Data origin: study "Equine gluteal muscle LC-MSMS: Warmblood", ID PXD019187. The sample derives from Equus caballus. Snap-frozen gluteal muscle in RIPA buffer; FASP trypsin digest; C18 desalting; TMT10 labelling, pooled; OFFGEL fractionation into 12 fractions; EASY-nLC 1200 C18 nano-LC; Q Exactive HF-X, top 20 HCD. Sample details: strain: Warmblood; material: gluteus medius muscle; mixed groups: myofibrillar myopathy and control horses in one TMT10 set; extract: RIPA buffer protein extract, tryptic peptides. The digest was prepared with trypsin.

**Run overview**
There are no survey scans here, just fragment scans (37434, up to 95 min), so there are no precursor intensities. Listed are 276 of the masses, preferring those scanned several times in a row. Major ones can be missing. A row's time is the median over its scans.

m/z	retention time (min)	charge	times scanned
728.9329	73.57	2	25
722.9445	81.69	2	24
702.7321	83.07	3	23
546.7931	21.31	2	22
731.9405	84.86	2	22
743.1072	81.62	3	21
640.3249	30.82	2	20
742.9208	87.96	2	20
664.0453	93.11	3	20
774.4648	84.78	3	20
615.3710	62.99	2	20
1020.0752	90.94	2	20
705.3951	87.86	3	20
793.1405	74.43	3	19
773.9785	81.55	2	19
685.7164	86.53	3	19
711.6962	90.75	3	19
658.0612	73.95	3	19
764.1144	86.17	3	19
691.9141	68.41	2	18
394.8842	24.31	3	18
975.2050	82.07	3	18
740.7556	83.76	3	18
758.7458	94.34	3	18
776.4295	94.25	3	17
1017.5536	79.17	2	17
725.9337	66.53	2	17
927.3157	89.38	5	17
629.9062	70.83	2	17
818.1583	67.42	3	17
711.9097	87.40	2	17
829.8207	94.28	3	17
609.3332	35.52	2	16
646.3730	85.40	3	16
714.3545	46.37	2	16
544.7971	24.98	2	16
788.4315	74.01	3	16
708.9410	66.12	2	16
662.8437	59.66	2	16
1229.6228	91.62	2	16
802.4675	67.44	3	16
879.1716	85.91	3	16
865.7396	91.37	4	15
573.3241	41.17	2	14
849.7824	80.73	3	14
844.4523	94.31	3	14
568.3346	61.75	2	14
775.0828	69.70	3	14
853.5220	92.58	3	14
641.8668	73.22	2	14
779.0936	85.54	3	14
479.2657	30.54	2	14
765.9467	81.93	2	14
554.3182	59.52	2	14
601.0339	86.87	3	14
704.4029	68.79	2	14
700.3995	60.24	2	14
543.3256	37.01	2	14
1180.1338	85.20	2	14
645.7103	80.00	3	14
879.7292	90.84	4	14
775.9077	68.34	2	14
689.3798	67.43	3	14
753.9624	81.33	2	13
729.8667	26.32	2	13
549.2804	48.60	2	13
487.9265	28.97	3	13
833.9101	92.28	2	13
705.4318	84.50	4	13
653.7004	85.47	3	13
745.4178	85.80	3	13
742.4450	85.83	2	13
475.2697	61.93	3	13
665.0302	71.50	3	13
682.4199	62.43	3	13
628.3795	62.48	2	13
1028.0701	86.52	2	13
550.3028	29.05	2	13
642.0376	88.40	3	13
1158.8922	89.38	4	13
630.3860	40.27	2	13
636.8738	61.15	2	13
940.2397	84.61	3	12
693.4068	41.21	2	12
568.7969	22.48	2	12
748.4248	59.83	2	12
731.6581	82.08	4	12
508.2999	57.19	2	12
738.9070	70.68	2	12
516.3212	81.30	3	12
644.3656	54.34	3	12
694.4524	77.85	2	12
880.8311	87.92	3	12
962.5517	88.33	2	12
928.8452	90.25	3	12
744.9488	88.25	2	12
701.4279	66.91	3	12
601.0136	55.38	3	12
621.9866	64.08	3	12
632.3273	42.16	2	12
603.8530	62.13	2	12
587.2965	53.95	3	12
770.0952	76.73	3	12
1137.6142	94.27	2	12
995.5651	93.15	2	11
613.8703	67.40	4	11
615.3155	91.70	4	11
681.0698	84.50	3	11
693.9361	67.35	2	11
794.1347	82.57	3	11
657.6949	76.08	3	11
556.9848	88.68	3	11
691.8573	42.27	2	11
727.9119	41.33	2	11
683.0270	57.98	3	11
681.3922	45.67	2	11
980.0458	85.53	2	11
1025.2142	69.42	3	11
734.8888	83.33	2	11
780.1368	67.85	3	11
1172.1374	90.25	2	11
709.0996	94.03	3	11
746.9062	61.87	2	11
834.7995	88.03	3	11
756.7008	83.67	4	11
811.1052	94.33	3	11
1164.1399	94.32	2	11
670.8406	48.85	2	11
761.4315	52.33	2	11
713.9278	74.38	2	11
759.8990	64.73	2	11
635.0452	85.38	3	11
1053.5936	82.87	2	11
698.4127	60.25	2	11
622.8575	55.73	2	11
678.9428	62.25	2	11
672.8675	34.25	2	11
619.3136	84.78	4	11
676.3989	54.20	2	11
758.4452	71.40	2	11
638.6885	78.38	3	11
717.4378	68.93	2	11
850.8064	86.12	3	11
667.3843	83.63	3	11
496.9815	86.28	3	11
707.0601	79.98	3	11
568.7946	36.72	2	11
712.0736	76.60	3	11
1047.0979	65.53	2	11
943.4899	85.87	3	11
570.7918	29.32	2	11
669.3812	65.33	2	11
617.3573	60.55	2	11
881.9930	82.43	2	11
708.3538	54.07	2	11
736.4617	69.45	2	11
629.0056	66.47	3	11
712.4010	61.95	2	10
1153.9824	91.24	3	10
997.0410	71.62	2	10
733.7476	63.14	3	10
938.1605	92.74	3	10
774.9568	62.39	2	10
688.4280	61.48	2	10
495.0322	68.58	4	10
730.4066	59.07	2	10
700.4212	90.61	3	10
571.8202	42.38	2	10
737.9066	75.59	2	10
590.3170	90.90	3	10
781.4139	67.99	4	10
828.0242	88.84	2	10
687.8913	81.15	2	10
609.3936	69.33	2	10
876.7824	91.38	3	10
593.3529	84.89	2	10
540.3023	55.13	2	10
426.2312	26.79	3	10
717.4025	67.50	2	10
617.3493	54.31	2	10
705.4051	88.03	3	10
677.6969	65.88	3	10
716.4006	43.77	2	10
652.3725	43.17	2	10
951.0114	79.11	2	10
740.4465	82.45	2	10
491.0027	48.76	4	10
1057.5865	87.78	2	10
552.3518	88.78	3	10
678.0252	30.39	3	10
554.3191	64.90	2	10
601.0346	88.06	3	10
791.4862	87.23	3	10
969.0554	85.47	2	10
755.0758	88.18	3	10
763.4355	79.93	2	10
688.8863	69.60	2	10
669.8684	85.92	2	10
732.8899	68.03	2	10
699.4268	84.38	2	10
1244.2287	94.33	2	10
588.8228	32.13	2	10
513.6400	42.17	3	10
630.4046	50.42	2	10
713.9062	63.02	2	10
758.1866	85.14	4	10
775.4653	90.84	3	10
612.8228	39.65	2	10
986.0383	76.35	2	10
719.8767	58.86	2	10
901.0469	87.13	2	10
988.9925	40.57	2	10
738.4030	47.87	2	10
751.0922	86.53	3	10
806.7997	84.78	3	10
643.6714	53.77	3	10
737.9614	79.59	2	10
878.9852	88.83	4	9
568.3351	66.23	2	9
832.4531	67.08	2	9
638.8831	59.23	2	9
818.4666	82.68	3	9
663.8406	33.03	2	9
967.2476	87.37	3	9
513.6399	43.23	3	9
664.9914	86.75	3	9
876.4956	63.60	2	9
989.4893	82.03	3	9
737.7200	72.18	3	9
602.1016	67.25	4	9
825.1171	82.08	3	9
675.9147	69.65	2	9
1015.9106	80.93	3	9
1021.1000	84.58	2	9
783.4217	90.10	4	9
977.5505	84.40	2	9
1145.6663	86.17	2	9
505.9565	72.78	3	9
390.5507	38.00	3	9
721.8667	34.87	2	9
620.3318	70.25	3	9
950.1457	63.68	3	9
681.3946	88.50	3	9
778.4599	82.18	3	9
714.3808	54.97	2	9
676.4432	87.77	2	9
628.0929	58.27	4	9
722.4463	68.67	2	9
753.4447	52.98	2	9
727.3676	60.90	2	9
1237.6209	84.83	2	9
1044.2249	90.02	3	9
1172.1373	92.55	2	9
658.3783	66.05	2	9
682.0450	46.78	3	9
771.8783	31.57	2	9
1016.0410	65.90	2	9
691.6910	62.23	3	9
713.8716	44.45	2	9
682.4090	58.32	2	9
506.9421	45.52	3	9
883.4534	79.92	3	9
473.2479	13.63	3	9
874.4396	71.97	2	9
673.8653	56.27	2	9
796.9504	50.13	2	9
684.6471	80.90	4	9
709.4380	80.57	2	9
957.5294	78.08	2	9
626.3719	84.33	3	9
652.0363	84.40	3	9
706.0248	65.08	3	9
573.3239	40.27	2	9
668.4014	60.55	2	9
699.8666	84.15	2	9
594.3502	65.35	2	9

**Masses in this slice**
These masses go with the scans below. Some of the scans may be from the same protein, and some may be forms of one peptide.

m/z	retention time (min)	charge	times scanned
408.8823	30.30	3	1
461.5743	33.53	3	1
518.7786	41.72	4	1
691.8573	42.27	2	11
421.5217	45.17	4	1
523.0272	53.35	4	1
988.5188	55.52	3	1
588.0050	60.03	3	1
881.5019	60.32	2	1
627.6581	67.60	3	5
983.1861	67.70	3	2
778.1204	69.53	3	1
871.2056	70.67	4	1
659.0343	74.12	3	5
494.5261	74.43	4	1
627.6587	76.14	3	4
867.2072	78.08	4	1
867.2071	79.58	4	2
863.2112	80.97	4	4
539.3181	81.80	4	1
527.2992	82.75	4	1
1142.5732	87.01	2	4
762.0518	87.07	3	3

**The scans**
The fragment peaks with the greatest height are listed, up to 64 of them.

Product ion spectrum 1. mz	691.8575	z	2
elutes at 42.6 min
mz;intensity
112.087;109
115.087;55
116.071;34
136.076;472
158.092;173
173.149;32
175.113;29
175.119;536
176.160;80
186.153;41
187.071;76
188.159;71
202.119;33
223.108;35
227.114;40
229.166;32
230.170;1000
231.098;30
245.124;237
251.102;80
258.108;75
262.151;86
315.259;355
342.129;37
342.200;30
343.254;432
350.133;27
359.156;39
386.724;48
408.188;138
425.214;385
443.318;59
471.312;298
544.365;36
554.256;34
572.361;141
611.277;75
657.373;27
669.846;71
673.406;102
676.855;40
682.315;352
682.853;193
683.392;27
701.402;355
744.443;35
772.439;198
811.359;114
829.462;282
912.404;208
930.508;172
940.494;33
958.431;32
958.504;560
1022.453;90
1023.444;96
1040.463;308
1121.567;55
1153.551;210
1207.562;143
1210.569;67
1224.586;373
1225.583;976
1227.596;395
Fragment ions: 112.09 is imm. R-17; 136.08 is imm. Y; 158.09 is y1-17; 175.12 is y1; 187.07 is internal GE; 223.11 is internal YS-28; 230.17 is cleaved tag; 231.10 is internal TE; 245.12 is y2-17; 251.10 is internal YS; 258.11 is internal EAG; 262.15 is y2; 315.26 is a1; 343.25 is b1; 350.13 is internal GEY; 359.16 is internal QTE; 408.19 is y3-17; 425.21 is y3; 443.32 is a2; 471.31 is b2; 544.37 is a3; 554.26 is y4; 572.36 is b3; 611.28 is y5; 673.41 is a4; 682.32 is y6; 682.85 is parent-18(2+); 683.39 is b4-18; 701.40 is b4; 744.44 is a5; 772.44 is b5; 811.36 is y7; 829.46 is b6; 912.40 is y8; 930.51 is a7; 940.49 is b7-18; 958.50 is b7; 1022.45 is y9-18; 1023.44 is y9-17; 1040.46 is y9; 1121.57 is b8
Peptide: (+229.16)-LQTEAGEYSR
Certainty: almost certain
Competing matches: none in contention

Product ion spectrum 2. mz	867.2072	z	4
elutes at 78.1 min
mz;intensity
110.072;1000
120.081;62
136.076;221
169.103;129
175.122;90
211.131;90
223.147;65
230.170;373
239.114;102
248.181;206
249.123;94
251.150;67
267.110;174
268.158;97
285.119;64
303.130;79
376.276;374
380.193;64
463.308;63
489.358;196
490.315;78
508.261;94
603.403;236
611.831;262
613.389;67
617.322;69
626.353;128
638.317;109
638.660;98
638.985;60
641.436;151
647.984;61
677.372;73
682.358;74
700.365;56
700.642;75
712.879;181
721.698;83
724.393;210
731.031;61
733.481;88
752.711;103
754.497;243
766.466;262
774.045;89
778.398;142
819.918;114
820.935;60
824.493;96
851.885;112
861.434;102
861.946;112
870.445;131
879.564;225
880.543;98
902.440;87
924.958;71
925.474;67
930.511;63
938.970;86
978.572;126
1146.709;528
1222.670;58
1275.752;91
Fragment ions: 110.07 is imm. H; 136.08 is imm. Y; 230.17 is cleaved tag; 239.11 is internal TH; 251.15 is internal HL; 267.11 is internal HE; 376.28 is y1; 380.19 is internal LHE; 489.36 is y2; 508.26 is b2; 603.40 is y3; 712.88 is b8(2+); 731.03 is b14(3+); 766.47 is y4; 774.05 is b15(3+); 778.40 is b9(2+); 902.44 is b11(2+); 1146.71 is y8; 1222.67 is b6; 1275.75 is y9
Peptide: (+229.16)-YDK(+229.16)IEDMAMM(+15.99)THLHEPAVLYNLK(+229.16)
Certainty: highly likely
Competing matches: (+229.16)-YDK(+229.16)IEDMAM(+15.99)MTHLHEPAVLYNLK(+229.16) - less likely

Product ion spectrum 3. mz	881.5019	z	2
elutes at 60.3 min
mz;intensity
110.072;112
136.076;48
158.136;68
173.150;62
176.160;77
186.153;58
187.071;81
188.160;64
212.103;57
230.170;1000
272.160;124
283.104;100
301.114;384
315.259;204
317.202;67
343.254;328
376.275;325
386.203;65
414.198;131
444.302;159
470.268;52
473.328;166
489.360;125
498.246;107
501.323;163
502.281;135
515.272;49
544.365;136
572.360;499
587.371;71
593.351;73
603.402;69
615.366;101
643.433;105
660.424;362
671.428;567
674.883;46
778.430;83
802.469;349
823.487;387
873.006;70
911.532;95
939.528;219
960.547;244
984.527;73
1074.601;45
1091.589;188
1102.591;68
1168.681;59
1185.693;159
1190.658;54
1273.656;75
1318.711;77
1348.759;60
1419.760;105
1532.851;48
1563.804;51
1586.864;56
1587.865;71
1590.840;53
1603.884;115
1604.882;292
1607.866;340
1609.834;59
Fragment ions: 110.07 is imm. H; 136.08 is imm. Y; 230.17 is cleaved tag; 315.26 is a1; 343.25 is b1; 376.28 is y1; 444.30 is b2; 470.27 is b7(2+); 473.33 is a3; 489.36 is y2; 501.32 is b3; 544.37 is a4; 572.36 is b4; 603.40 is y3; 643.43 is a5; 660.42 is y4; 671.43 is b5; 802.47 is b6; 823.49 is y5; 911.53 is a7; 939.53 is b7; 960.55 is y6; 1074.60 is a8; 1091.59 is y7; 1102.59 is b8; 1190.66 is y8; 1273.66 is b10; 1318.71 is y10; 1419.76 is y11
Peptide: (+229.16)-LTGAVMHYGNLK(+229.16)
Certainty: almost certain
Competing matches: none in contention

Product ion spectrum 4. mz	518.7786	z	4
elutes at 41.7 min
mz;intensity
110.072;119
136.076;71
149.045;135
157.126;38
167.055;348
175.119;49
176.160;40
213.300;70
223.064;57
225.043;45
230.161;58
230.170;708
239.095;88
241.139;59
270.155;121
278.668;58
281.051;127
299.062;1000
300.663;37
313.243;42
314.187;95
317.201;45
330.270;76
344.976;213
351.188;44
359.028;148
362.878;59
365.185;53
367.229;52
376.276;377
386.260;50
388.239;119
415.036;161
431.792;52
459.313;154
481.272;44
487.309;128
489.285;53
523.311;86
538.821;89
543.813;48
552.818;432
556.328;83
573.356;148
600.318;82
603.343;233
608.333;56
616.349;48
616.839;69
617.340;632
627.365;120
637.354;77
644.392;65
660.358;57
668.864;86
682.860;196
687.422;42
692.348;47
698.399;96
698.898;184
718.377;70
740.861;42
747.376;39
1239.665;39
Fragment ions: 230.17 is cleaved tag; 317.20 is b1; 376.28 is y1; 388.24 is b2; 459.31 is y2-64; 489.29 is a3; 523.31 is y2; 543.81 is b6-18(2+); 552.82 is b6(2+); 573.36 is y3-64; 600.32 is b4-18; 608.33 is b7-18(2+); 616.35 is internal EK(+229.16)E; 617.34 is b7(2+); 637.35 is y3; 644.39 is y4-64; 682.86 is b8(2+); 718.38 is b9(2+); 747.38 is b5
Peptide: (+229.16)-SAETEK(+229.16)EMANM(+15.99)K(+229.16)
Certainty: almost certain
Competing matches: none in contention

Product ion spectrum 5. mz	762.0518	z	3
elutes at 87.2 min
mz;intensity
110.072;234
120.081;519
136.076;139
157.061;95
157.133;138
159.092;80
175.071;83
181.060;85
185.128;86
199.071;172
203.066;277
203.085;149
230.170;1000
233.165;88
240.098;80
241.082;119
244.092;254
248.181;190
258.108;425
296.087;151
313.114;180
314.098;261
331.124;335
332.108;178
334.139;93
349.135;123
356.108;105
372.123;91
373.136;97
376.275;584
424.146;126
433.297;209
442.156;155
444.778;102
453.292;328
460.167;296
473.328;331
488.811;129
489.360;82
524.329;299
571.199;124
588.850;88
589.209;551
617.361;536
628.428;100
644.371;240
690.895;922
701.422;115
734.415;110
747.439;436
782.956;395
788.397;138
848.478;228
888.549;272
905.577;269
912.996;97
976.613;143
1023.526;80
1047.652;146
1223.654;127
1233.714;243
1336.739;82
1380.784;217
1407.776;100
Fragment ions: 120.08 is imm. F; 136.08 is imm. Y; 157.13 is internal AI-28; 175.07 is internal SD-28; 185.13 is internal AI; 199.07 is b2-18; 203.07 is internal SD; 203.09 is internal MA; 230.17 is cleaved tag; 240.10 is internal QE-18; 244.09 is internal DQ; 258.11 is internal QE; 313.11 is internal SDQ-18; 314.10 is b3-18; 331.12 is internal SDQ; 332.11 is b3; 334.14 is internal FGE; 373.14 is internal DQE; 376.28 is y1; 442.16 is b4-18; 444.78 is y5-17(2+); 453.29 is y5(2+); 460.17 is b4; 488.81 is y6(2+); 524.33 is y7(2+); 571.20 is b5-18; 588.85 is y8(2+); 589.21 is b5; 617.36 is y9(2+); 628.43 is y3-17; 690.90 is y10(2+); 747.44 is y11(2+); 782.96 is y12(2+); 848.48 is y13(2+); 888.55 is y5-17; 905.58 is y5; 913.00 is y14(2+); 976.61 is y6; 1047.65 is y7; 1233.71 is y9; 1380.78 is y10
Peptide: (+42.01)-SSDQEMAIFGEAAPYLRK(+229.16)
Certainty: almost certain
Competing matches: none in contention

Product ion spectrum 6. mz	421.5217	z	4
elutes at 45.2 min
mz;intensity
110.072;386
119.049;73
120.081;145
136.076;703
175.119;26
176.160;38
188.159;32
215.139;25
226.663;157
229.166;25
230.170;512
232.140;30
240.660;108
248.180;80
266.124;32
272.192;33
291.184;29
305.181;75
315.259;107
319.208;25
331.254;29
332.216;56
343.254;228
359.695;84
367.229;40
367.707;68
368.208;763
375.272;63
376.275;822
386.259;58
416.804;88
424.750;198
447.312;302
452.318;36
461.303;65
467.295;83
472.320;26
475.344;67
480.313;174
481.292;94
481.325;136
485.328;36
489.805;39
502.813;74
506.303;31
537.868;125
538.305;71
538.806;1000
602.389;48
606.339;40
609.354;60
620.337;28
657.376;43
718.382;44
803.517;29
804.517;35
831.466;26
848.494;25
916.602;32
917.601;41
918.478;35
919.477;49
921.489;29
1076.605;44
Fragment ions: 110.07 is imm. H; 230.17 is cleaved tag; 240.66 is b2(2+); 305.18 is b3(2+); 315.26 is a1; 343.25 is b1; 376.28 is y1; 416.80 is y3(2+); 452.32 is a2; 472.32 is y4-18(2+); 475.34 is y2; 480.31 is b2; 481.33 is y4(2+); 537.87 is y5(2+); 602.39 is y6(2+); 609.35 is b3
Peptide: (+229.16)-IHELEK(+229.16)VK(+229.16)
Certainty: almost certain
Competing matches: none in contention

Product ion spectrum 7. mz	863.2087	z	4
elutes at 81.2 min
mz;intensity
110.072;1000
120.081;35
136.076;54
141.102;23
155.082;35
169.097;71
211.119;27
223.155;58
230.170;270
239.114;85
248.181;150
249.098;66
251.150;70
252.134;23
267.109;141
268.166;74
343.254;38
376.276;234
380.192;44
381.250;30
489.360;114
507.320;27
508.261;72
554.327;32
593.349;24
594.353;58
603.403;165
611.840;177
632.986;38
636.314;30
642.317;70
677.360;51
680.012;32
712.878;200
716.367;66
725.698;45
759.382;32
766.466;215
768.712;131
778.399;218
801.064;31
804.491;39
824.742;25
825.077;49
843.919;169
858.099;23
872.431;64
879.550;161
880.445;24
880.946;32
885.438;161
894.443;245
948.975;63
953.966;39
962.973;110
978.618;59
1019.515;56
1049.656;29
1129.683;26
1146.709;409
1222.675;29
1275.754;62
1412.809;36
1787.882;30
Compared with scan 2, this peptide measures about 15.99 Da lighter. Shared peaks include that scan's b8(2+), b9(2+), y1, y2, y3, y4, y8 and y9. Moved by the same mass, divided by the ion's charge: that scan's b11(2+) to 894.44, b14(3+) to 725.70, b15(3+) to 768.71.
Fragment ions: 110.07 is imm. H; 136.08 is imm. Y; 141.10 is internal PA-28; 169.10 is internal PA; 211.12 is internal TH-28; 223.16 is internal HL-28; 230.17 is cleaved tag; 239.11 is internal TH; 249.10 is internal HE-18; 251.15 is internal HL; 267.11 is internal HE; 268.17 is internal PAV; 376.28 is y1; 380.19 is internal LHE; 381.25 is internal PAVL; 489.36 is y2; 508.26 is b2; 554.33 is b5(2+); 603.40 is y3; 611.84 is b6(2+); 642.32 is b12(3+); 677.36 is b7(2+); 680.01 is b13(3+); 712.88 is b8(2+); 725.70 is b14(3+); 766.47 is y4; 768.71 is b15(3+); 778.40 is b9(2+); 801.06 is b16(3+); 824.74 is b17(3+); 825.08 is b17(3+) isotope; 843.92 is b10(2+); 879.55 is y5; 885.44 is b11-18(2+); 894.44 is b11(2+); 953.97 is b12-18(2+); 962.97 is b12(2+); 1019.52 is b13(2+); 1049.66 is y7; 1129.68 is y8-17; 1146.71 is y8; 1222.68 is b6; 1275.75 is y9; 1412.81 is y10; 1787.88 is b11
Peptide: (+229.16)-YDK(+229.16)IEDMAMMTHLHEPAVLYNLK(+229.16)
Certainty: almost certain
Competing matches: none in contention

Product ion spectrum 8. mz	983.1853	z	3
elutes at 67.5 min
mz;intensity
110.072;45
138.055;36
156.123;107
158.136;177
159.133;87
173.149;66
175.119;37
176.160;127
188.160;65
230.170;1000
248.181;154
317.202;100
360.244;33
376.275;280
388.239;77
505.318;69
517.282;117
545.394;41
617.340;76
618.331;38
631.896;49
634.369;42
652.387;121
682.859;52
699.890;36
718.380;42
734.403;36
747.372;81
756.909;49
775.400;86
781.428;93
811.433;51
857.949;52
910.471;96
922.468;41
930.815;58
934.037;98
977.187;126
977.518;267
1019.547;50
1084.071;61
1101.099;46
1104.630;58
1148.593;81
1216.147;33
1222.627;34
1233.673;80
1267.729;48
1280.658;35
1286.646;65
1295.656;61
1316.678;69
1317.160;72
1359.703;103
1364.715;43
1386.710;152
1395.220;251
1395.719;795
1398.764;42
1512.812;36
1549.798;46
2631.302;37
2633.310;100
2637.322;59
Relative to scan 4, the neutral mass is about 875.45 Da heavier. Recurring here: that scan's b1, b2, b5, b7(2+), b8(2+), b9(2+) and y1. Moved by the same mass: scan 4's y2 to 1398.76 (y7 here), y3 to 1512.81 (y8 here).
Fragment ions: 230.17 is cleaved tag; 317.20 is b1; 360.24 is a2; 376.28 is y1; 388.24 is b2; 505.32 is y2; 517.28 is b3; 617.34 is b7(2+); 618.33 is b4; 634.37 is y6(2+); 652.39 is y3; 682.86 is b8(2+); 699.89 is y7(2+); 718.38 is b9(2+); 747.37 is b5; 756.91 is y8(2+); 775.40 is b10(2+); 781.43 is y4; 857.95 is y10(2+); 910.47 is y5; 922.47 is y11(2+); 977.19 is parent-18(3+); 977.52 is parent-17(3+); 1019.55 is b12(2+); 1084.07 is b13(2+); 1101.10 is y12(2+); 1104.63 is b6; 1148.59 is b14(2+); 1216.15 is y14(2+); 1233.67 is b7; 1267.73 is y6; 1280.66 is y15(2+); 1286.65 is b16(2+); 1364.72 is b8; 1398.76 is y7; 1512.81 is y8; 1549.80 is b10
Peptide: (+229.16)-SAETEK(+229.16)EMANMK(+229.16)EEFEK(+229.16)
Certainty: almost certain
Competing matches: none in contention

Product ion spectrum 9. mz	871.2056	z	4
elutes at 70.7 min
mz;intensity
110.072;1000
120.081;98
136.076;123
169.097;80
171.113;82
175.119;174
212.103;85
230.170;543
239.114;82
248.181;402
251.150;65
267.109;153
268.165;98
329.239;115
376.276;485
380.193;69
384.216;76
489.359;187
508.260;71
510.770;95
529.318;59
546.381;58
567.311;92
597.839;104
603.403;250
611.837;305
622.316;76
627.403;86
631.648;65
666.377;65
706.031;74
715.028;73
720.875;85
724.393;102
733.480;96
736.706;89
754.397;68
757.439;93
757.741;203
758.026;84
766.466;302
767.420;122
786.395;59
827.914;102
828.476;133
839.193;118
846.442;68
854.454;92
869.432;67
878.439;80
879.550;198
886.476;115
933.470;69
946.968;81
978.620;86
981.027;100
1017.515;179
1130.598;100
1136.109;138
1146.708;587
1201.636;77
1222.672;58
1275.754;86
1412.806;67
Relative to scan 2, the neutral mass is about 15.99 Da heavier. Shared peaks include that scan's b2, b6, y1, y2, y3, y4, y8 and y9. Shifted by that mass, divided by the ion's charge: that scan's b8(2+) to 720.88, b9(2+) to 786.40.
Fragment ions: 110.07 is imm. H; 136.08 is imm. Y; 169.10 is internal PA; 171.11 is internal AV; 230.17 is cleaved tag; 239.11 is internal TH; 251.15 is internal HL; 267.11 is internal HE; 268.17 is internal PAV; 376.28 is y1; 380.19 is internal LHE; 489.36 is y2; 508.26 is b2; 603.40 is y3; 611.84 is b6(2+); 720.88 is b8(2+); 766.47 is y4; 786.40 is b9(2+); 879.55 is y5; 1146.71 is y8; 1222.67 is b6; 1275.75 is y9; 1412.81 is y10
Peptide: (+229.16)-YDK(+229.16)IEDM(+15.99)AMM(+15.99)THLHEPAVLYNLK(+229.16)
Certainty: more likely than not
Competing matches: (+229.16)-YDK(+229.16)IEDM(+15.99)AM(+15.99)MTHLHEPAVLYNLK(+229.16) - less likely; (+229.16)-YDK(+229.16)IEDMAM(+15.99)M(+15.99)THLHEPAVLYNLK(+229.16) - less likely

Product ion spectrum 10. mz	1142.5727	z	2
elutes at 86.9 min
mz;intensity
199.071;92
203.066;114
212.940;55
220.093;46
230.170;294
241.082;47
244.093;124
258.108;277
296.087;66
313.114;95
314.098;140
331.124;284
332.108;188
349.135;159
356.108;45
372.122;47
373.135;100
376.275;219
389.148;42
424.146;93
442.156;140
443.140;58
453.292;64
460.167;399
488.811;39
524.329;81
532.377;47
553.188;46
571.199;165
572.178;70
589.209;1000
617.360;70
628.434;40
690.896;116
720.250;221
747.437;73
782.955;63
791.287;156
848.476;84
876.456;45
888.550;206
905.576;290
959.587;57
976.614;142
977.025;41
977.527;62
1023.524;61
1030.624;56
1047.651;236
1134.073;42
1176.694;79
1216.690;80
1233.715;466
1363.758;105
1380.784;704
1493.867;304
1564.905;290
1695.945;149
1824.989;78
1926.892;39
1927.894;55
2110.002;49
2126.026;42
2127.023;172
The same neutral mass as scan 5, at another charge and at about the same time. Shared peaks include that scan's y7, y9, y9(2+), y10, y10(2+), y11(2+), y12(2+) and y13(2+).
Fragment ions: 199.07 is b2-18; 203.07 is internal SD; 230.17 is cleaved tag; 244.09 is internal DQ; 258.11 is internal QE; 313.11 is internal SDQ-18; 314.10 is b3-18; 331.12 is internal SDQ; 332.11 is b3; 373.14 is internal DQE; 376.28 is y1; 389.15 is internal QEM; 442.16 is b4-18; 443.14 is b4-17; 460.17 is b4; 532.38 is y2; 571.20 is b5-18; 572.18 is b5-17; 589.21 is b5; 617.36 is y9(2+); 628.43 is y3-17; 690.90 is y10(2+); 720.25 is b6; 747.44 is y11(2+); 782.96 is y12(2+); 791.29 is b7; 848.48 is y13(2+); 888.55 is y5-17; 905.58 is y5; 959.59 is y6-17; 976.61 is y6; 977.03 is y15(2+); 977.53 is y15(2+) isotope; 1030.62 is y7-17; 1047.65 is y7; 1134.07 is parent-17(2+); 1176.69 is y8; 1216.69 is y9-17; 1233.72 is y9; 1363.76 is y10-17; 1380.78 is y10; 1493.87 is y11; 1564.91 is y12; 1695.95 is y13; 1824.99 is y14
Peptide: (+42.01)-SSDQEMAIFGEAAPYLRK(+229.16)
Certainty: almost certain
Competing matches: none in contention

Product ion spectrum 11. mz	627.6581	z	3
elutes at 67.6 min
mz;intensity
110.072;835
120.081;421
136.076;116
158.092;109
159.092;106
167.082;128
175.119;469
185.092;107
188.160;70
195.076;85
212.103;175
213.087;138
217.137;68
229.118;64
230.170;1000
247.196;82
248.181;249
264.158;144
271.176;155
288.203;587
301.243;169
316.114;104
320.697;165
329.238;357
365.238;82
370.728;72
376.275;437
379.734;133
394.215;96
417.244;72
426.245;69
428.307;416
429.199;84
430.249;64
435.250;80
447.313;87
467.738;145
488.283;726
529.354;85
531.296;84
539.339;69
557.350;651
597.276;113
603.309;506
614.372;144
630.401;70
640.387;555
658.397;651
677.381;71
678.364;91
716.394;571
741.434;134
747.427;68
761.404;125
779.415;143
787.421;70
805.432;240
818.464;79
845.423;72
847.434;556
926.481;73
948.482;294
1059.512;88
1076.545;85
Fragment ions: 158.09 is y1-17; 175.12 is y1; 229.12 is internal VE; 230.17 is cleaved tag; 271.18 is y2-17; 288.20 is y2; 301.24 is a1; 316.11 is internal DAE; 329.24 is b1; 417.24 is y3; 428.31 is b2; 429.20 is internal LDAE; 488.28 is y4; 529.35 is a3; 539.34 is b3-18; 557.35 is b3; 603.31 is y5; 630.40 is a4; 640.39 is b4-18; 658.40 is b4; 716.39 is y6; 741.43 is b5-64; 787.42 is b5-18; 805.43 is b5; 847.43 is y7; 948.48 is y8; 1059.51 is y9-17; 1076.55 is y9
Peptide: (+229.16)-VVETM(+15.99)QTMLDAEIR
Certainty: almost certain
Competing matches: none in contention

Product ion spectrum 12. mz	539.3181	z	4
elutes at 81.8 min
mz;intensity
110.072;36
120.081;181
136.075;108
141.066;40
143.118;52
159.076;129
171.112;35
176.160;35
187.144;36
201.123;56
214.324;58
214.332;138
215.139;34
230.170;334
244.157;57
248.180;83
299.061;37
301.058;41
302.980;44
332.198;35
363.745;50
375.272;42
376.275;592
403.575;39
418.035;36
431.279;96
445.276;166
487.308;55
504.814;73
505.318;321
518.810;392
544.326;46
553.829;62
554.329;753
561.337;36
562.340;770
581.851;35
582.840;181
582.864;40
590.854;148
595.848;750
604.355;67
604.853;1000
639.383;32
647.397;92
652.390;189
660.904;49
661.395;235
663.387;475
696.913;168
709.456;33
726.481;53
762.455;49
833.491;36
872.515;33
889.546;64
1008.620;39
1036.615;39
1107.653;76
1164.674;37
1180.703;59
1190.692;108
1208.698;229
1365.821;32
Fragment ions: 120.08 is imm. F; 136.08 is imm. Y; 141.07 is internal TG-18; 143.12 is internal AV-28; 159.08 is internal TG; 171.11 is internal AV; 187.14 is internal TI-28; 201.12 is internal VT; 215.14 is internal TI; 230.17 is cleaved tag; 244.16 is y2-18(2+); 332.20 is y4(2+); 363.75 is b4(2+); 376.28 is y1; 445.28 is b5(2+); 487.31 is y2-18; 505.32 is y2; 518.81 is b6(2+); 544.33 is y3-18; 554.33 is b7(2+); 562.34 is y3; 595.85 is b8-18(2+); 604.85 is b8(2+); 652.39 is b9-18(2+); 661.40 is b9(2+); 663.39 is y4; 696.91 is b10(2+); 709.46 is b4-17; 726.48 is b4; 762.46 is y5; 833.49 is y6; 872.52 is b5-17; 889.55 is b5; 1008.62 is a6; 1036.62 is b6; 1107.65 is b7; 1180.70 is a8; 1190.69 is b8-18; 1208.70 is b8
Peptide: (+229.16)-RVIQYFATIAVTGEK(+229.16)
Certainty: almost certain
Competing matches: none in contention

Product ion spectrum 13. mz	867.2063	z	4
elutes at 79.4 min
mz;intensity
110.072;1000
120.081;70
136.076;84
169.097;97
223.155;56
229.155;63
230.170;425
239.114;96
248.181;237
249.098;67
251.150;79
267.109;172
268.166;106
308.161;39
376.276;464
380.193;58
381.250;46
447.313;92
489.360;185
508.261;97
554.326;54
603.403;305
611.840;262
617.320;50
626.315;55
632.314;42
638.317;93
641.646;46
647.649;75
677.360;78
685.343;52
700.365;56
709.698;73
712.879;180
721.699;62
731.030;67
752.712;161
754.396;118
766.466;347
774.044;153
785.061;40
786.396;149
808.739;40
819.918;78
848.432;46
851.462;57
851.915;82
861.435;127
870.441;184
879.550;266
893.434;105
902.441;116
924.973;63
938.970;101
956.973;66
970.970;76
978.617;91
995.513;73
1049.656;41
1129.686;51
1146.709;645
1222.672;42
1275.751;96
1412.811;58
Same precursor as scan 2. A modification may sit on another residue here, which would move the fragments between the two sites. Recurring here: scan 2's b14(3+), b15(3+), y1, y2, y3, y4, y8 and y9.
Fragment ions: 110.07 is imm. H; 136.08 is imm. Y; 169.10 is internal PA; 223.16 is internal HL-28; 230.17 is cleaved tag; 239.11 is internal TH; 249.10 is internal HE-18; 251.15 is internal HL; 267.11 is internal HE; 268.17 is internal PAV; 376.28 is y1; 380.19 is internal LHE; 381.25 is internal PAVL; 489.36 is y2; 508.26 is b2; 554.33 is b5(2+); 603.40 is y3; 611.84 is b6(2+); 647.65 is b12(3+); 677.36 is b7(2+); 685.34 is b13(3+); 712.88 is b8(2+); 731.03 is b14(3+); 766.47 is y4; 774.04 is b15(3+); 786.40 is b9(2+); 851.92 is b10(2+); 879.55 is y5; 893.43 is b11-18(2+); 902.44 is b11(2+); 970.97 is b12(2+); 1049.66 is y7; 1129.69 is y8-17; 1146.71 is y8; 1222.67 is b6; 1275.75 is y9; 1412.81 is y10
Peptide: (+229.16)-YDK(+229.16)IEDMAM(+15.99)MTHLHEPAVLYNLK(+229.16)
Certainty: highly likely
Competing matches: (+229.16)-YDK(+229.16)IEDMAMM(+15.99)THLHEPAVLYNLK(+229.16) - less likely

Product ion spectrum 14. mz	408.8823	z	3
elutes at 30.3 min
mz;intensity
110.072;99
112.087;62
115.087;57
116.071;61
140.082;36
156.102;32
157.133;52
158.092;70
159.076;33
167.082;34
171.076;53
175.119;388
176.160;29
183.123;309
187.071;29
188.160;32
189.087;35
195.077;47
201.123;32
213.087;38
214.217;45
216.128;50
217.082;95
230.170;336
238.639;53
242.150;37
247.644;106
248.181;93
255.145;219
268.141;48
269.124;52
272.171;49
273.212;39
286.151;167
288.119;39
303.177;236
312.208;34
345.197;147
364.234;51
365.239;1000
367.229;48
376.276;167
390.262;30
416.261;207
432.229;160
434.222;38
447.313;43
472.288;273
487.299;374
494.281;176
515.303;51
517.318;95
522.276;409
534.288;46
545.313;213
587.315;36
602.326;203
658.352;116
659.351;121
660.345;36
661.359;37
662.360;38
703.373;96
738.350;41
Fragment ions: 112.09 is imm. R-17; 158.09 is y1-17; 159.08 is internal DA-28; 175.12 is y1; 187.07 is internal DA; 189.09 is internal TD-28; 217.08 is internal TD; 230.17 is cleaved tag; 242.15 is internal IQ; 286.15 is y2-17; 288.12 is internal TDA; 303.18 is y2; 365.24 is a1; 416.26 is y3; 487.30 is y4; 494.28 is a2; 522.28 is b2; 602.33 is y5; 703.37 is y6; 738.35 is b4
Peptide: (+229.16)-YETDAIQR
Certainty: almost certain
Competing matches: none in contention

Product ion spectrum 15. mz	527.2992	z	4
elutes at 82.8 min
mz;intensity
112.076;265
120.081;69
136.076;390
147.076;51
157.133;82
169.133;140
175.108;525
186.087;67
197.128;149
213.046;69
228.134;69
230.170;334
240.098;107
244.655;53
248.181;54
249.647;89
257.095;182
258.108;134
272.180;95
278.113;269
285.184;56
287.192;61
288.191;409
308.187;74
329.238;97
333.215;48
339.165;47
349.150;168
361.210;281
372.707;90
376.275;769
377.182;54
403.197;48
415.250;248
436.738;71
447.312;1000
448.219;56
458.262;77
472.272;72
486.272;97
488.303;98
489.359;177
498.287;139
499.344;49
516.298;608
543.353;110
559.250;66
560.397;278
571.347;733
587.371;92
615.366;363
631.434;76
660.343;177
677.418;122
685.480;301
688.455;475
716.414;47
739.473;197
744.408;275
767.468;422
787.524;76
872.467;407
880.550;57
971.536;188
Fragment ions: 136.08 is imm. Y; 186.09 is internal NA; 228.13 is internal QV; 230.17 is cleaved tag; 240.10 is internal EQ-18; 258.11 is internal EQ; 278.11 is internal YN; 287.19 is b1; 349.15 is internal YNA; 376.28 is y1; 377.18 is internal VYN; 415.25 is b2; 447.31 is y2; 448.22 is internal VYNA; 488.30 is a3; 498.29 is b3-18; 516.30 is b3; 560.40 is y3; 587.37 is a4; 615.37 is b4; 631.43 is y4; 688.46 is y5; 716.41 is a5; 744.41 is b5; 787.52 is y6; 872.47 is b6; 971.54 is b7
Peptide: (+229.16)-GQTVEQVYNAVGALAK(+229.16)
Certainty: almost certain
Competing matches: none in contention

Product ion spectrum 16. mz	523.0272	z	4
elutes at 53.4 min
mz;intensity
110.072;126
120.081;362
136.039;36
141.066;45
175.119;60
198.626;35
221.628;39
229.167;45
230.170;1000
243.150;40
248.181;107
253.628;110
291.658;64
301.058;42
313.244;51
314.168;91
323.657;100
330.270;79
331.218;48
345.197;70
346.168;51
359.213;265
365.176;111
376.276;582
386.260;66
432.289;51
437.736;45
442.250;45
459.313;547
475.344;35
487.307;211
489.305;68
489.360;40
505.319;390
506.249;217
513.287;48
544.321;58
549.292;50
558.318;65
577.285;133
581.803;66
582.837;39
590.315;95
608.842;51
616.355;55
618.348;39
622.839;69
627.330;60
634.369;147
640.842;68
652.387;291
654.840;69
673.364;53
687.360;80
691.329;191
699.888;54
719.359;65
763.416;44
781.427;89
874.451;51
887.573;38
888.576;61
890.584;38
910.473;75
Compared with scan 8, the neutral mass is about 858.45 Da lighter. Shared peaks include scan 8's y1, y2, y3, y4, y5, y6(2+) and y7(2+). Shifted by that mass, divided by the ion's charge: that scan's b8 to 506.25 (b2 here), b10 to 691.33 (b4 here), b12(2+) to 590.32 (b6(2+) here), b13(2+) to 654.84 (b7(2+) here), b14(2+) to 719.36 (b8(2+) here).
Fragment ions: 120.08 is imm. F; 230.17 is cleaved tag; 331.22 is a1; 359.21 is b1; 376.28 is y1; 442.25 is b2-64; 487.31 is y2-18; 489.31 is internal MK(+229.16); 505.32 is y2; 506.25 is b2; 513.29 is b3-64; 549.29 is a3; 577.29 is b3; 581.80 is b6-17(2+); 590.32 is b6(2+); 616.36 is internal K(+229.16)EE; 618.35 is internal MK(+229.16)E; 627.33 is b4-64; 634.37 is y6(2+); 652.39 is y3; 654.84 is b7(2+); 691.33 is b4; 699.89 is y7(2+); 719.36 is b8(2+); 763.42 is y4-18; 781.43 is y4; 910.47 is y5
Peptide: (+229.16)-EM(+15.99)ANMK(+229.16)EEFEK(+229.16)
Certainty: almost certain
Competing matches: none in contention

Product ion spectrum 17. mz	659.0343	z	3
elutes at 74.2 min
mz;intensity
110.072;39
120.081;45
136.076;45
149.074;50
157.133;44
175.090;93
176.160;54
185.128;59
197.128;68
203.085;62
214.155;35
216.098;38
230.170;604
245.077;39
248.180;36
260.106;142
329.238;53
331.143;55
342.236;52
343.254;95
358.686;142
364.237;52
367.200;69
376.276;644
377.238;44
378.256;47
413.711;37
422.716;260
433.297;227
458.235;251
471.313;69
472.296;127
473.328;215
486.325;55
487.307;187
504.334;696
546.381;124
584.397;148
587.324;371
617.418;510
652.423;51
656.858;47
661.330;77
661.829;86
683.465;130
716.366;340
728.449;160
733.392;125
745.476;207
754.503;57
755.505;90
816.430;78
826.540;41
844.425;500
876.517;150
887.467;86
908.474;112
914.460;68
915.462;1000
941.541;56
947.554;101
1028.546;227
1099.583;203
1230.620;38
Fragment ions: 157.13 is internal AL-28; 175.09 is internal AM-28; 185.13 is internal AL; 203.09 is internal AM; 230.17 is cleaved tag; 245.08 is internal ED; 260.11 is internal MQ; 331.14 is internal AMQ; 343.25 is b1; 376.28 is y1; 472.30 is b2; 486.33 is y2-18; 487.31 is y2-17; 504.33 is y2; 587.32 is b3; 617.42 is y3; 716.37 is b4; 728.45 is y4-17; 745.48 is y4; 816.43 is a5; 844.43 is b5; 876.52 is y5; 887.47 is a6; 915.46 is b6; 947.55 is y6; 1028.55 is b7; 1099.58 is b8; 1230.62 is b9
Peptide: (+229.16)-IEDEQALAMQLQK(+229.16)
Certainty: almost certain
Competing matches: none in contention
Further peaks fit a co-eluting peptide: (+229.16)-ALGIVAATGVNTEIGK(+229.16) [z=3] - 433.30 is y2; 471.31 is b3; 546.38 is y3; 584.40 is b4; 683.47 is b5; 754.50 is b6

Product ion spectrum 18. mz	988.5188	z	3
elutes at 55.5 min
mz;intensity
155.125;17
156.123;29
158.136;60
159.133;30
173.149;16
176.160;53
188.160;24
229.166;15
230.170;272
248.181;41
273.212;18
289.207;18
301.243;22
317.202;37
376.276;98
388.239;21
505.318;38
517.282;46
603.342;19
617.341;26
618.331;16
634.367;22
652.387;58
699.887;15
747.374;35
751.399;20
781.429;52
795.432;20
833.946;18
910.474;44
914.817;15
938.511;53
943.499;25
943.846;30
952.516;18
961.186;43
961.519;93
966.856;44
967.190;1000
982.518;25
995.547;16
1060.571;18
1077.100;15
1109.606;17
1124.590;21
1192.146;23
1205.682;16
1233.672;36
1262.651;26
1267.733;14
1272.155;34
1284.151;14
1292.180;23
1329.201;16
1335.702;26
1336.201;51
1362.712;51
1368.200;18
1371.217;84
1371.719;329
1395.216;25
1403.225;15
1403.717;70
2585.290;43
Relative to scan 8, the neutral mass is about 16.00 Da heavier. The peaks in common include that scan's y1, y2, y3, y4, y5, y6, y6(2+) and y7(2+).
Fragment ions: 230.17 is cleaved tag; 289.21 is a1; 317.20 is b1; 376.28 is y1; 388.24 is b2; 505.32 is y2; 517.28 is b3; 617.34 is b7(2+); 618.33 is b4; 634.37 is y6(2+); 652.39 is y3; 699.89 is y7(2+); 747.37 is b5; 781.43 is y4; 910.47 is y5; 967.19 is parent-64(3+); 982.52 is parent-18(3+); 1205.68 is a7; 1233.67 is b7; 1267.73 is y6
Peptide: (+229.16)-SAETEK(+229.16)EM(+15.99)ANMK(+229.16)EEFEK(+229.16)
Certainty: highly likely
Competing matches: (+229.16)-SAETEK(+229.16)EMANM(+15.99)K(+229.16)EEFEK(+229.16) - less likely

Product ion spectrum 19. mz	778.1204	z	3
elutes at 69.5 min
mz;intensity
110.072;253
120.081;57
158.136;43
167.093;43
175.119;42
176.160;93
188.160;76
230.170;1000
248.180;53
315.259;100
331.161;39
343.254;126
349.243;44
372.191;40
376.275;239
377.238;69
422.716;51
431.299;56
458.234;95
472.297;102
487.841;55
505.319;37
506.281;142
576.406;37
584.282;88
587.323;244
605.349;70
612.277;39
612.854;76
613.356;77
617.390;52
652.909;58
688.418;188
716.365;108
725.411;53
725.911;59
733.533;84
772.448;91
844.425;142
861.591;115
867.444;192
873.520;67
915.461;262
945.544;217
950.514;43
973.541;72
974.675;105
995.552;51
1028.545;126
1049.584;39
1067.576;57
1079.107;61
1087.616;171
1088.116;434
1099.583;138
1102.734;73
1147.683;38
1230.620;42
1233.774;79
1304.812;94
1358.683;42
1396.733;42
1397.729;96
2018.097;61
Relative to scan 17, the neutral mass is about 357.26 Da heavier. Recurring here: scan 17's b3, b4, b5, b6, b7, b8, b9 and y1. Shifted by that mass: scan 17's y2 to 861.59 (y3 here), y3 to 974.68 (y4 here), y4 to 1102.73 (y5 here), y5 to 1233.77 (y6 here), y6 to 1304.81 (y7 here).
Fragment ions: 230.17 is cleaved tag; 315.26 is a1; 343.25 is b1; 376.28 is y1; 431.30 is y3(2+); 472.30 is b2; 487.84 is y4(2+); 587.32 is b3; 617.39 is y6(2+); 652.91 is y7(2+); 716.37 is b4; 733.53 is y2; 772.45 is parent-17(3+); 844.43 is b5; 861.59 is y3; 873.52 is y11(2+); 915.46 is b6; 974.68 is y4; 995.55 is y13(2+); 1028.55 is b7; 1099.58 is b8; 1102.73 is y5; 1230.62 is b9; 1233.77 is y6; 1304.81 is y7; 1358.68 is b10
Peptide: (+229.16)-IEDEQALAMQLQK(+229.16)K(+229.16)
Certainty: almost certain
Competing matches: none in contention

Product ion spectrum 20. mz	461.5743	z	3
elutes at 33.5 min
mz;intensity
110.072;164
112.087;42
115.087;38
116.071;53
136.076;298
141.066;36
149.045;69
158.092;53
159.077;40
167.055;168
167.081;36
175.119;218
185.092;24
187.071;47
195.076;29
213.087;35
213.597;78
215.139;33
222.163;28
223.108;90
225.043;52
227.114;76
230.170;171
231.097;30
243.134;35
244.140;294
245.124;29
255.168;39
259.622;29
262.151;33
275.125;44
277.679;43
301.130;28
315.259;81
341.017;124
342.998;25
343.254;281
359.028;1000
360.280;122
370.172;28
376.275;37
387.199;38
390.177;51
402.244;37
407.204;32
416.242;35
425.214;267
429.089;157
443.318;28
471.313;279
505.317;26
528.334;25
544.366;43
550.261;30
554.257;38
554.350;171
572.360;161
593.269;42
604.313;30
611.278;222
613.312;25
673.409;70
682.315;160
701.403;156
The same neutral mass as scan 1, at another charge, but 9 min earlier. Recurring here: that scan's b3, b4, y1, y2, y3, y4, y5 and y6.
Fragment ions: 112.09 is imm. R-17; 136.08 is imm. Y; 158.09 is y1-17; 159.08 is internal GE-28; 175.12 is y1; 187.07 is internal GE; 213.09 is internal TE-18; 230.17 is cleaved tag; 231.10 is internal TE; 244.14 is y2-18; 245.12 is y2-17; 262.15 is y2; 315.26 is a1; 343.25 is b1; 407.20 is y3-18; 425.21 is y3; 443.32 is a2; 471.31 is b2; 544.37 is a3; 554.26 is y4; 554.35 is b3-18; 572.36 is b3; 593.27 is y5-18; 611.28 is y5; 673.41 is a4; 682.32 is y6; 701.40 is b4
Peptide: (+229.16)-LQTEAGEYSR
Certainty: almost certain
Competing matches: none in contention

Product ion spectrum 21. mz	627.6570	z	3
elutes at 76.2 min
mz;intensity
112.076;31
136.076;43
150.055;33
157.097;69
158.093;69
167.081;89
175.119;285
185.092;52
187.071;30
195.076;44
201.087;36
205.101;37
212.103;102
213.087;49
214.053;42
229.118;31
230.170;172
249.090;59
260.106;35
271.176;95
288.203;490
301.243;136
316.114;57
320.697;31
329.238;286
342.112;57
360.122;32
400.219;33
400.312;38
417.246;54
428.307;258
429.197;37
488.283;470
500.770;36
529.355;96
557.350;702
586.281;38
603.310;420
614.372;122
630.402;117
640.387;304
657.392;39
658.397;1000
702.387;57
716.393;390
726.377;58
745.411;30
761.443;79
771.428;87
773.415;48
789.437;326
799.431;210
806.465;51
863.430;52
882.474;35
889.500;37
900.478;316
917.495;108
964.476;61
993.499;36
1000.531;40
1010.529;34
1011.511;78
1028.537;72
Same precursor as scan 11, but 9 min later. A modification may sit on another residue here, which would move the fragments between the two sites. The peaks in common include scan 11's b3, b4, y1, y2, y3, y4, y5 and y6.
Fragment ions: 158.09 is y1-17; 175.12 is y1; 187.07 is internal DA; 201.09 is internal AE; 229.12 is internal VE; 230.17 is cleaved tag; 249.09 is internal TM(+15.99); 260.11 is internal MQ; 271.18 is y2-17; 288.20 is y2; 301.24 is a1; 316.11 is internal DAE; 329.24 is b1; 400.22 is y3-17; 400.31 is a2; 417.25 is y3; 428.31 is b2; 429.20 is internal LDAE; 488.28 is y4; 529.36 is a3; 557.35 is b3; 586.28 is y5-17; 603.31 is y5; 630.40 is a4; 640.39 is b4-18; 658.40 is b4; 716.39 is y6; 761.44 is a5; 771.43 is b5-18; 789.44 is b5; 799.43 is y7-64; 863.43 is y7; 889.50 is a6; 900.48 is b6-17; 917.50 is b6; 964.48 is y8; 1000.53 is b7-18; 1028.54 is y9-64
Peptide: (+229.16)-VVETMQTM(+15.99)LDAEIR
Certainty: almost certain
Competing matches: none in contention

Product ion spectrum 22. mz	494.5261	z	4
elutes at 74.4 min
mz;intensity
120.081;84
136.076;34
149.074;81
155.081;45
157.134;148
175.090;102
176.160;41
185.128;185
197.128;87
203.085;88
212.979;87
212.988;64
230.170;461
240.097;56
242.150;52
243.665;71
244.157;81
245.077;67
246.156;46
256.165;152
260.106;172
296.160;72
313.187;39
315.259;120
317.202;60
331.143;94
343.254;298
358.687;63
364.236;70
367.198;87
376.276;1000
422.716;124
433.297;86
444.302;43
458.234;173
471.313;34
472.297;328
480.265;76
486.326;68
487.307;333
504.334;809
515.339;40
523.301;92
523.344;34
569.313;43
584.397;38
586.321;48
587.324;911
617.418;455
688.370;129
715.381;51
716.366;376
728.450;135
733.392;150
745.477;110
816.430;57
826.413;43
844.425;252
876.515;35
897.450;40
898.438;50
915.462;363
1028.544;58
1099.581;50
The same neutral mass as scan 17, in a different charge state and at about the same time. Shared peaks include that scan's b6, b7, b8, y1, y2, y3, y4 and y5.
Fragment ions: 157.13 is internal AL-28; 175.09 is internal AM-28; 185.13 is internal AL; 203.09 is internal AM; 230.17 is cleaved tag; 242.15 is internal QL; 244.16 is y2-17(2+); 245.08 is internal ED; 256.17 is internal ALA; 260.11 is internal MQ; 313.19 is internal QAL; 315.26 is a1; 331.14 is internal AMQ; 343.25 is b1; 376.28 is y1; 444.30 is a2; 472.30 is b2; 486.33 is y2-18; 487.31 is y2-17; 504.33 is y2; 569.31 is b3-18; 587.32 is b3; 617.42 is y3; 688.37 is a4; 716.37 is b4; 728.45 is y4-17; 745.48 is y4; 816.43 is a5; 826.41 is b5-18; 844.43 is b5; 876.52 is y5; 897.45 is b6-18; 898.44 is b6-17; 915.46 is b6; 1028.54 is b7; 1099.58 is b8
Peptide: (+229.16)-IEDEQALAMQLQK(+229.16)
Certainty: almost certain
Competing matches: none in contention

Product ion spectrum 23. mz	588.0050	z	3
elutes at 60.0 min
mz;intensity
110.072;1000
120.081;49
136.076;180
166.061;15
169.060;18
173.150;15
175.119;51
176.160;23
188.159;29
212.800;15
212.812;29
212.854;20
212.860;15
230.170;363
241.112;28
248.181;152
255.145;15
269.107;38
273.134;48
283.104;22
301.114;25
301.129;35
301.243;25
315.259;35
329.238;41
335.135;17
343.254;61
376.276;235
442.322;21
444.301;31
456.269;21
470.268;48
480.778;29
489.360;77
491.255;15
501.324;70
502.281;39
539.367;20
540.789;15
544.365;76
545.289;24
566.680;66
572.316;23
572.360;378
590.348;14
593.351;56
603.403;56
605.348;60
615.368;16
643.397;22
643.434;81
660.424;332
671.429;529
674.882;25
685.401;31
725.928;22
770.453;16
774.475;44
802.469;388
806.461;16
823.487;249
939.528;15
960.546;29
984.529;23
The same neutral mass as scan 3, in a different charge state and at about the same time. Shared peaks include that scan's b7, b7(2+), y1, y2, y3, y4, y5 and y6.
Fragment ions: 110.07 is imm. H; 136.08 is imm. Y; 230.17 is cleaved tag; 241.11 is internal MH-28; 269.11 is internal MH; 273.13 is internal HY-28; 301.13 is internal HY; 315.26 is a1; 335.14 is internal YGN; 343.25 is b1; 376.28 is y1; 444.30 is b2; 470.27 is b7(2+); 480.78 is y6(2+); 489.36 is y2; 501.32 is b3; 544.37 is a4; 572.36 is b4; 603.40 is y3; 643.40 is y4-17; 643.43 is a5; 660.42 is y4; 671.43 is b5; 774.48 is a6; 802.47 is b6; 806.46 is y5-17; 823.49 is y5; 939.53 is b7; 960.55 is y6
Peptide: (+229.16)-LTGAVMHYGNLK(+229.16)
Certainty: almost certain
Competing matches: none in contention

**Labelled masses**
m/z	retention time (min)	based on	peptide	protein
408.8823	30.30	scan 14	(+229.16)-YETDAIQR	MYH1 (or a close relative)
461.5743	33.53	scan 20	(+229.16)-LQTEAGEYSR	MYH1
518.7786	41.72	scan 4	(+229.16)-SAETEK(+229.16)EMANM(+15.99)K(+229.16)	MYH1
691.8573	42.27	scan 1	(+229.16)-LQTEAGEYSR	MYH1
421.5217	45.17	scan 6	(+229.16)-IHELEK(+229.16)VK(+229.16)	MYH1
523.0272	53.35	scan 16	(+229.16)-EM(+15.99)ANMK(+229.16)EEFEK(+229.16)	MYH1
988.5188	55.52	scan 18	(+229.16)-SAETEK(+229.16)EM(+15.99)ANMK(+229.16)EEFEK(+229.16) (site uncertain)	MYH1
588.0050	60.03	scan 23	(+229.16)-LTGAVMHYGNLK(+229.16)	MYH1 (or a close relative)
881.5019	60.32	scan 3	(+229.16)-LTGAVMHYGNLK(+229.16)	MYH1 (or a close relative)
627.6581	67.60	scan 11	(+229.16)-VVETM(+15.99)QTMLDAEIR	MYH1 (or a close relative)
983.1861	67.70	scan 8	(+229.16)-SAETEK(+229.16)EMANMK(+229.16)EEFEK(+229.16)	MYH1
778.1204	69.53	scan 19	(+229.16)-IEDEQALAMQLQK(+229.16)K(+229.16)	MYH1
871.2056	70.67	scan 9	(+229.16)-YDK(+229.16)IEDM(+15.99)AMM(+15.99)THLHEPAVLYNLK(+229.16) (site uncertain)	MYH1 (or a close relative)
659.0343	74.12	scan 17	(+229.16)-IEDEQALAMQLQK(+229.16)	MYH1
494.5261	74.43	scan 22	(+229.16)-IEDEQALAMQLQK(+229.16)	MYH1
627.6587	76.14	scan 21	(+229.16)-VVETMQTM(+15.99)LDAEIR	MYH1 (or a close relative)
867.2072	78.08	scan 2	(+229.16)-YDK(+229.16)IEDMAMM(+15.99)THLHEPAVLYNLK(+229.16) (site uncertain)	MYH1 (or a close relative)
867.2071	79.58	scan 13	(+229.16)-YDK(+229.16)IEDMAM(+15.99)MTHLHEPAVLYNLK(+229.16) (site uncertain)	MYH1 (or a close relative)
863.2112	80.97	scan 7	(+229.16)-YDK(+229.16)IEDMAMMTHLHEPAVLYNLK(+229.16)	MYH1 (or a close relative)
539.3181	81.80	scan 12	(+229.16)-RVIQYFATIAVTGEK(+229.16)	MYH1 (or a close relative)
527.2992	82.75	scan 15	(+229.16)-GQTVEQVYNAVGALAK(+229.16)	MYH1
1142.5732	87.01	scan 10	(+42.01)-SSDQEMAIFGEAAPYLRK(+229.16)	MYH1 (or a close relative)
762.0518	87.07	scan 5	(+42.01)-SSDQEMAIFGEAAPYLRK(+229.16)	MYH1 (or a close relative)

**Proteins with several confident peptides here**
- Scans 1, 2, 3, 4, 5, 6, 7, 8, 9, 10, 11, 12, 13, 14, 15, 16, 17, 18, 19, 20, 21, 22 and 23: 14 peptides of Myosin-1 (MYH1, Q8MJV0). These scans cover residues 2-19, 85-107, 191-205, 355-366, 417-432, 845-861, 1097-1110, 1283-1292, 1378-1385, 1526-1533 and 1596-1609 of its 1938 residues. 6 of the peptides could also come from a close relative.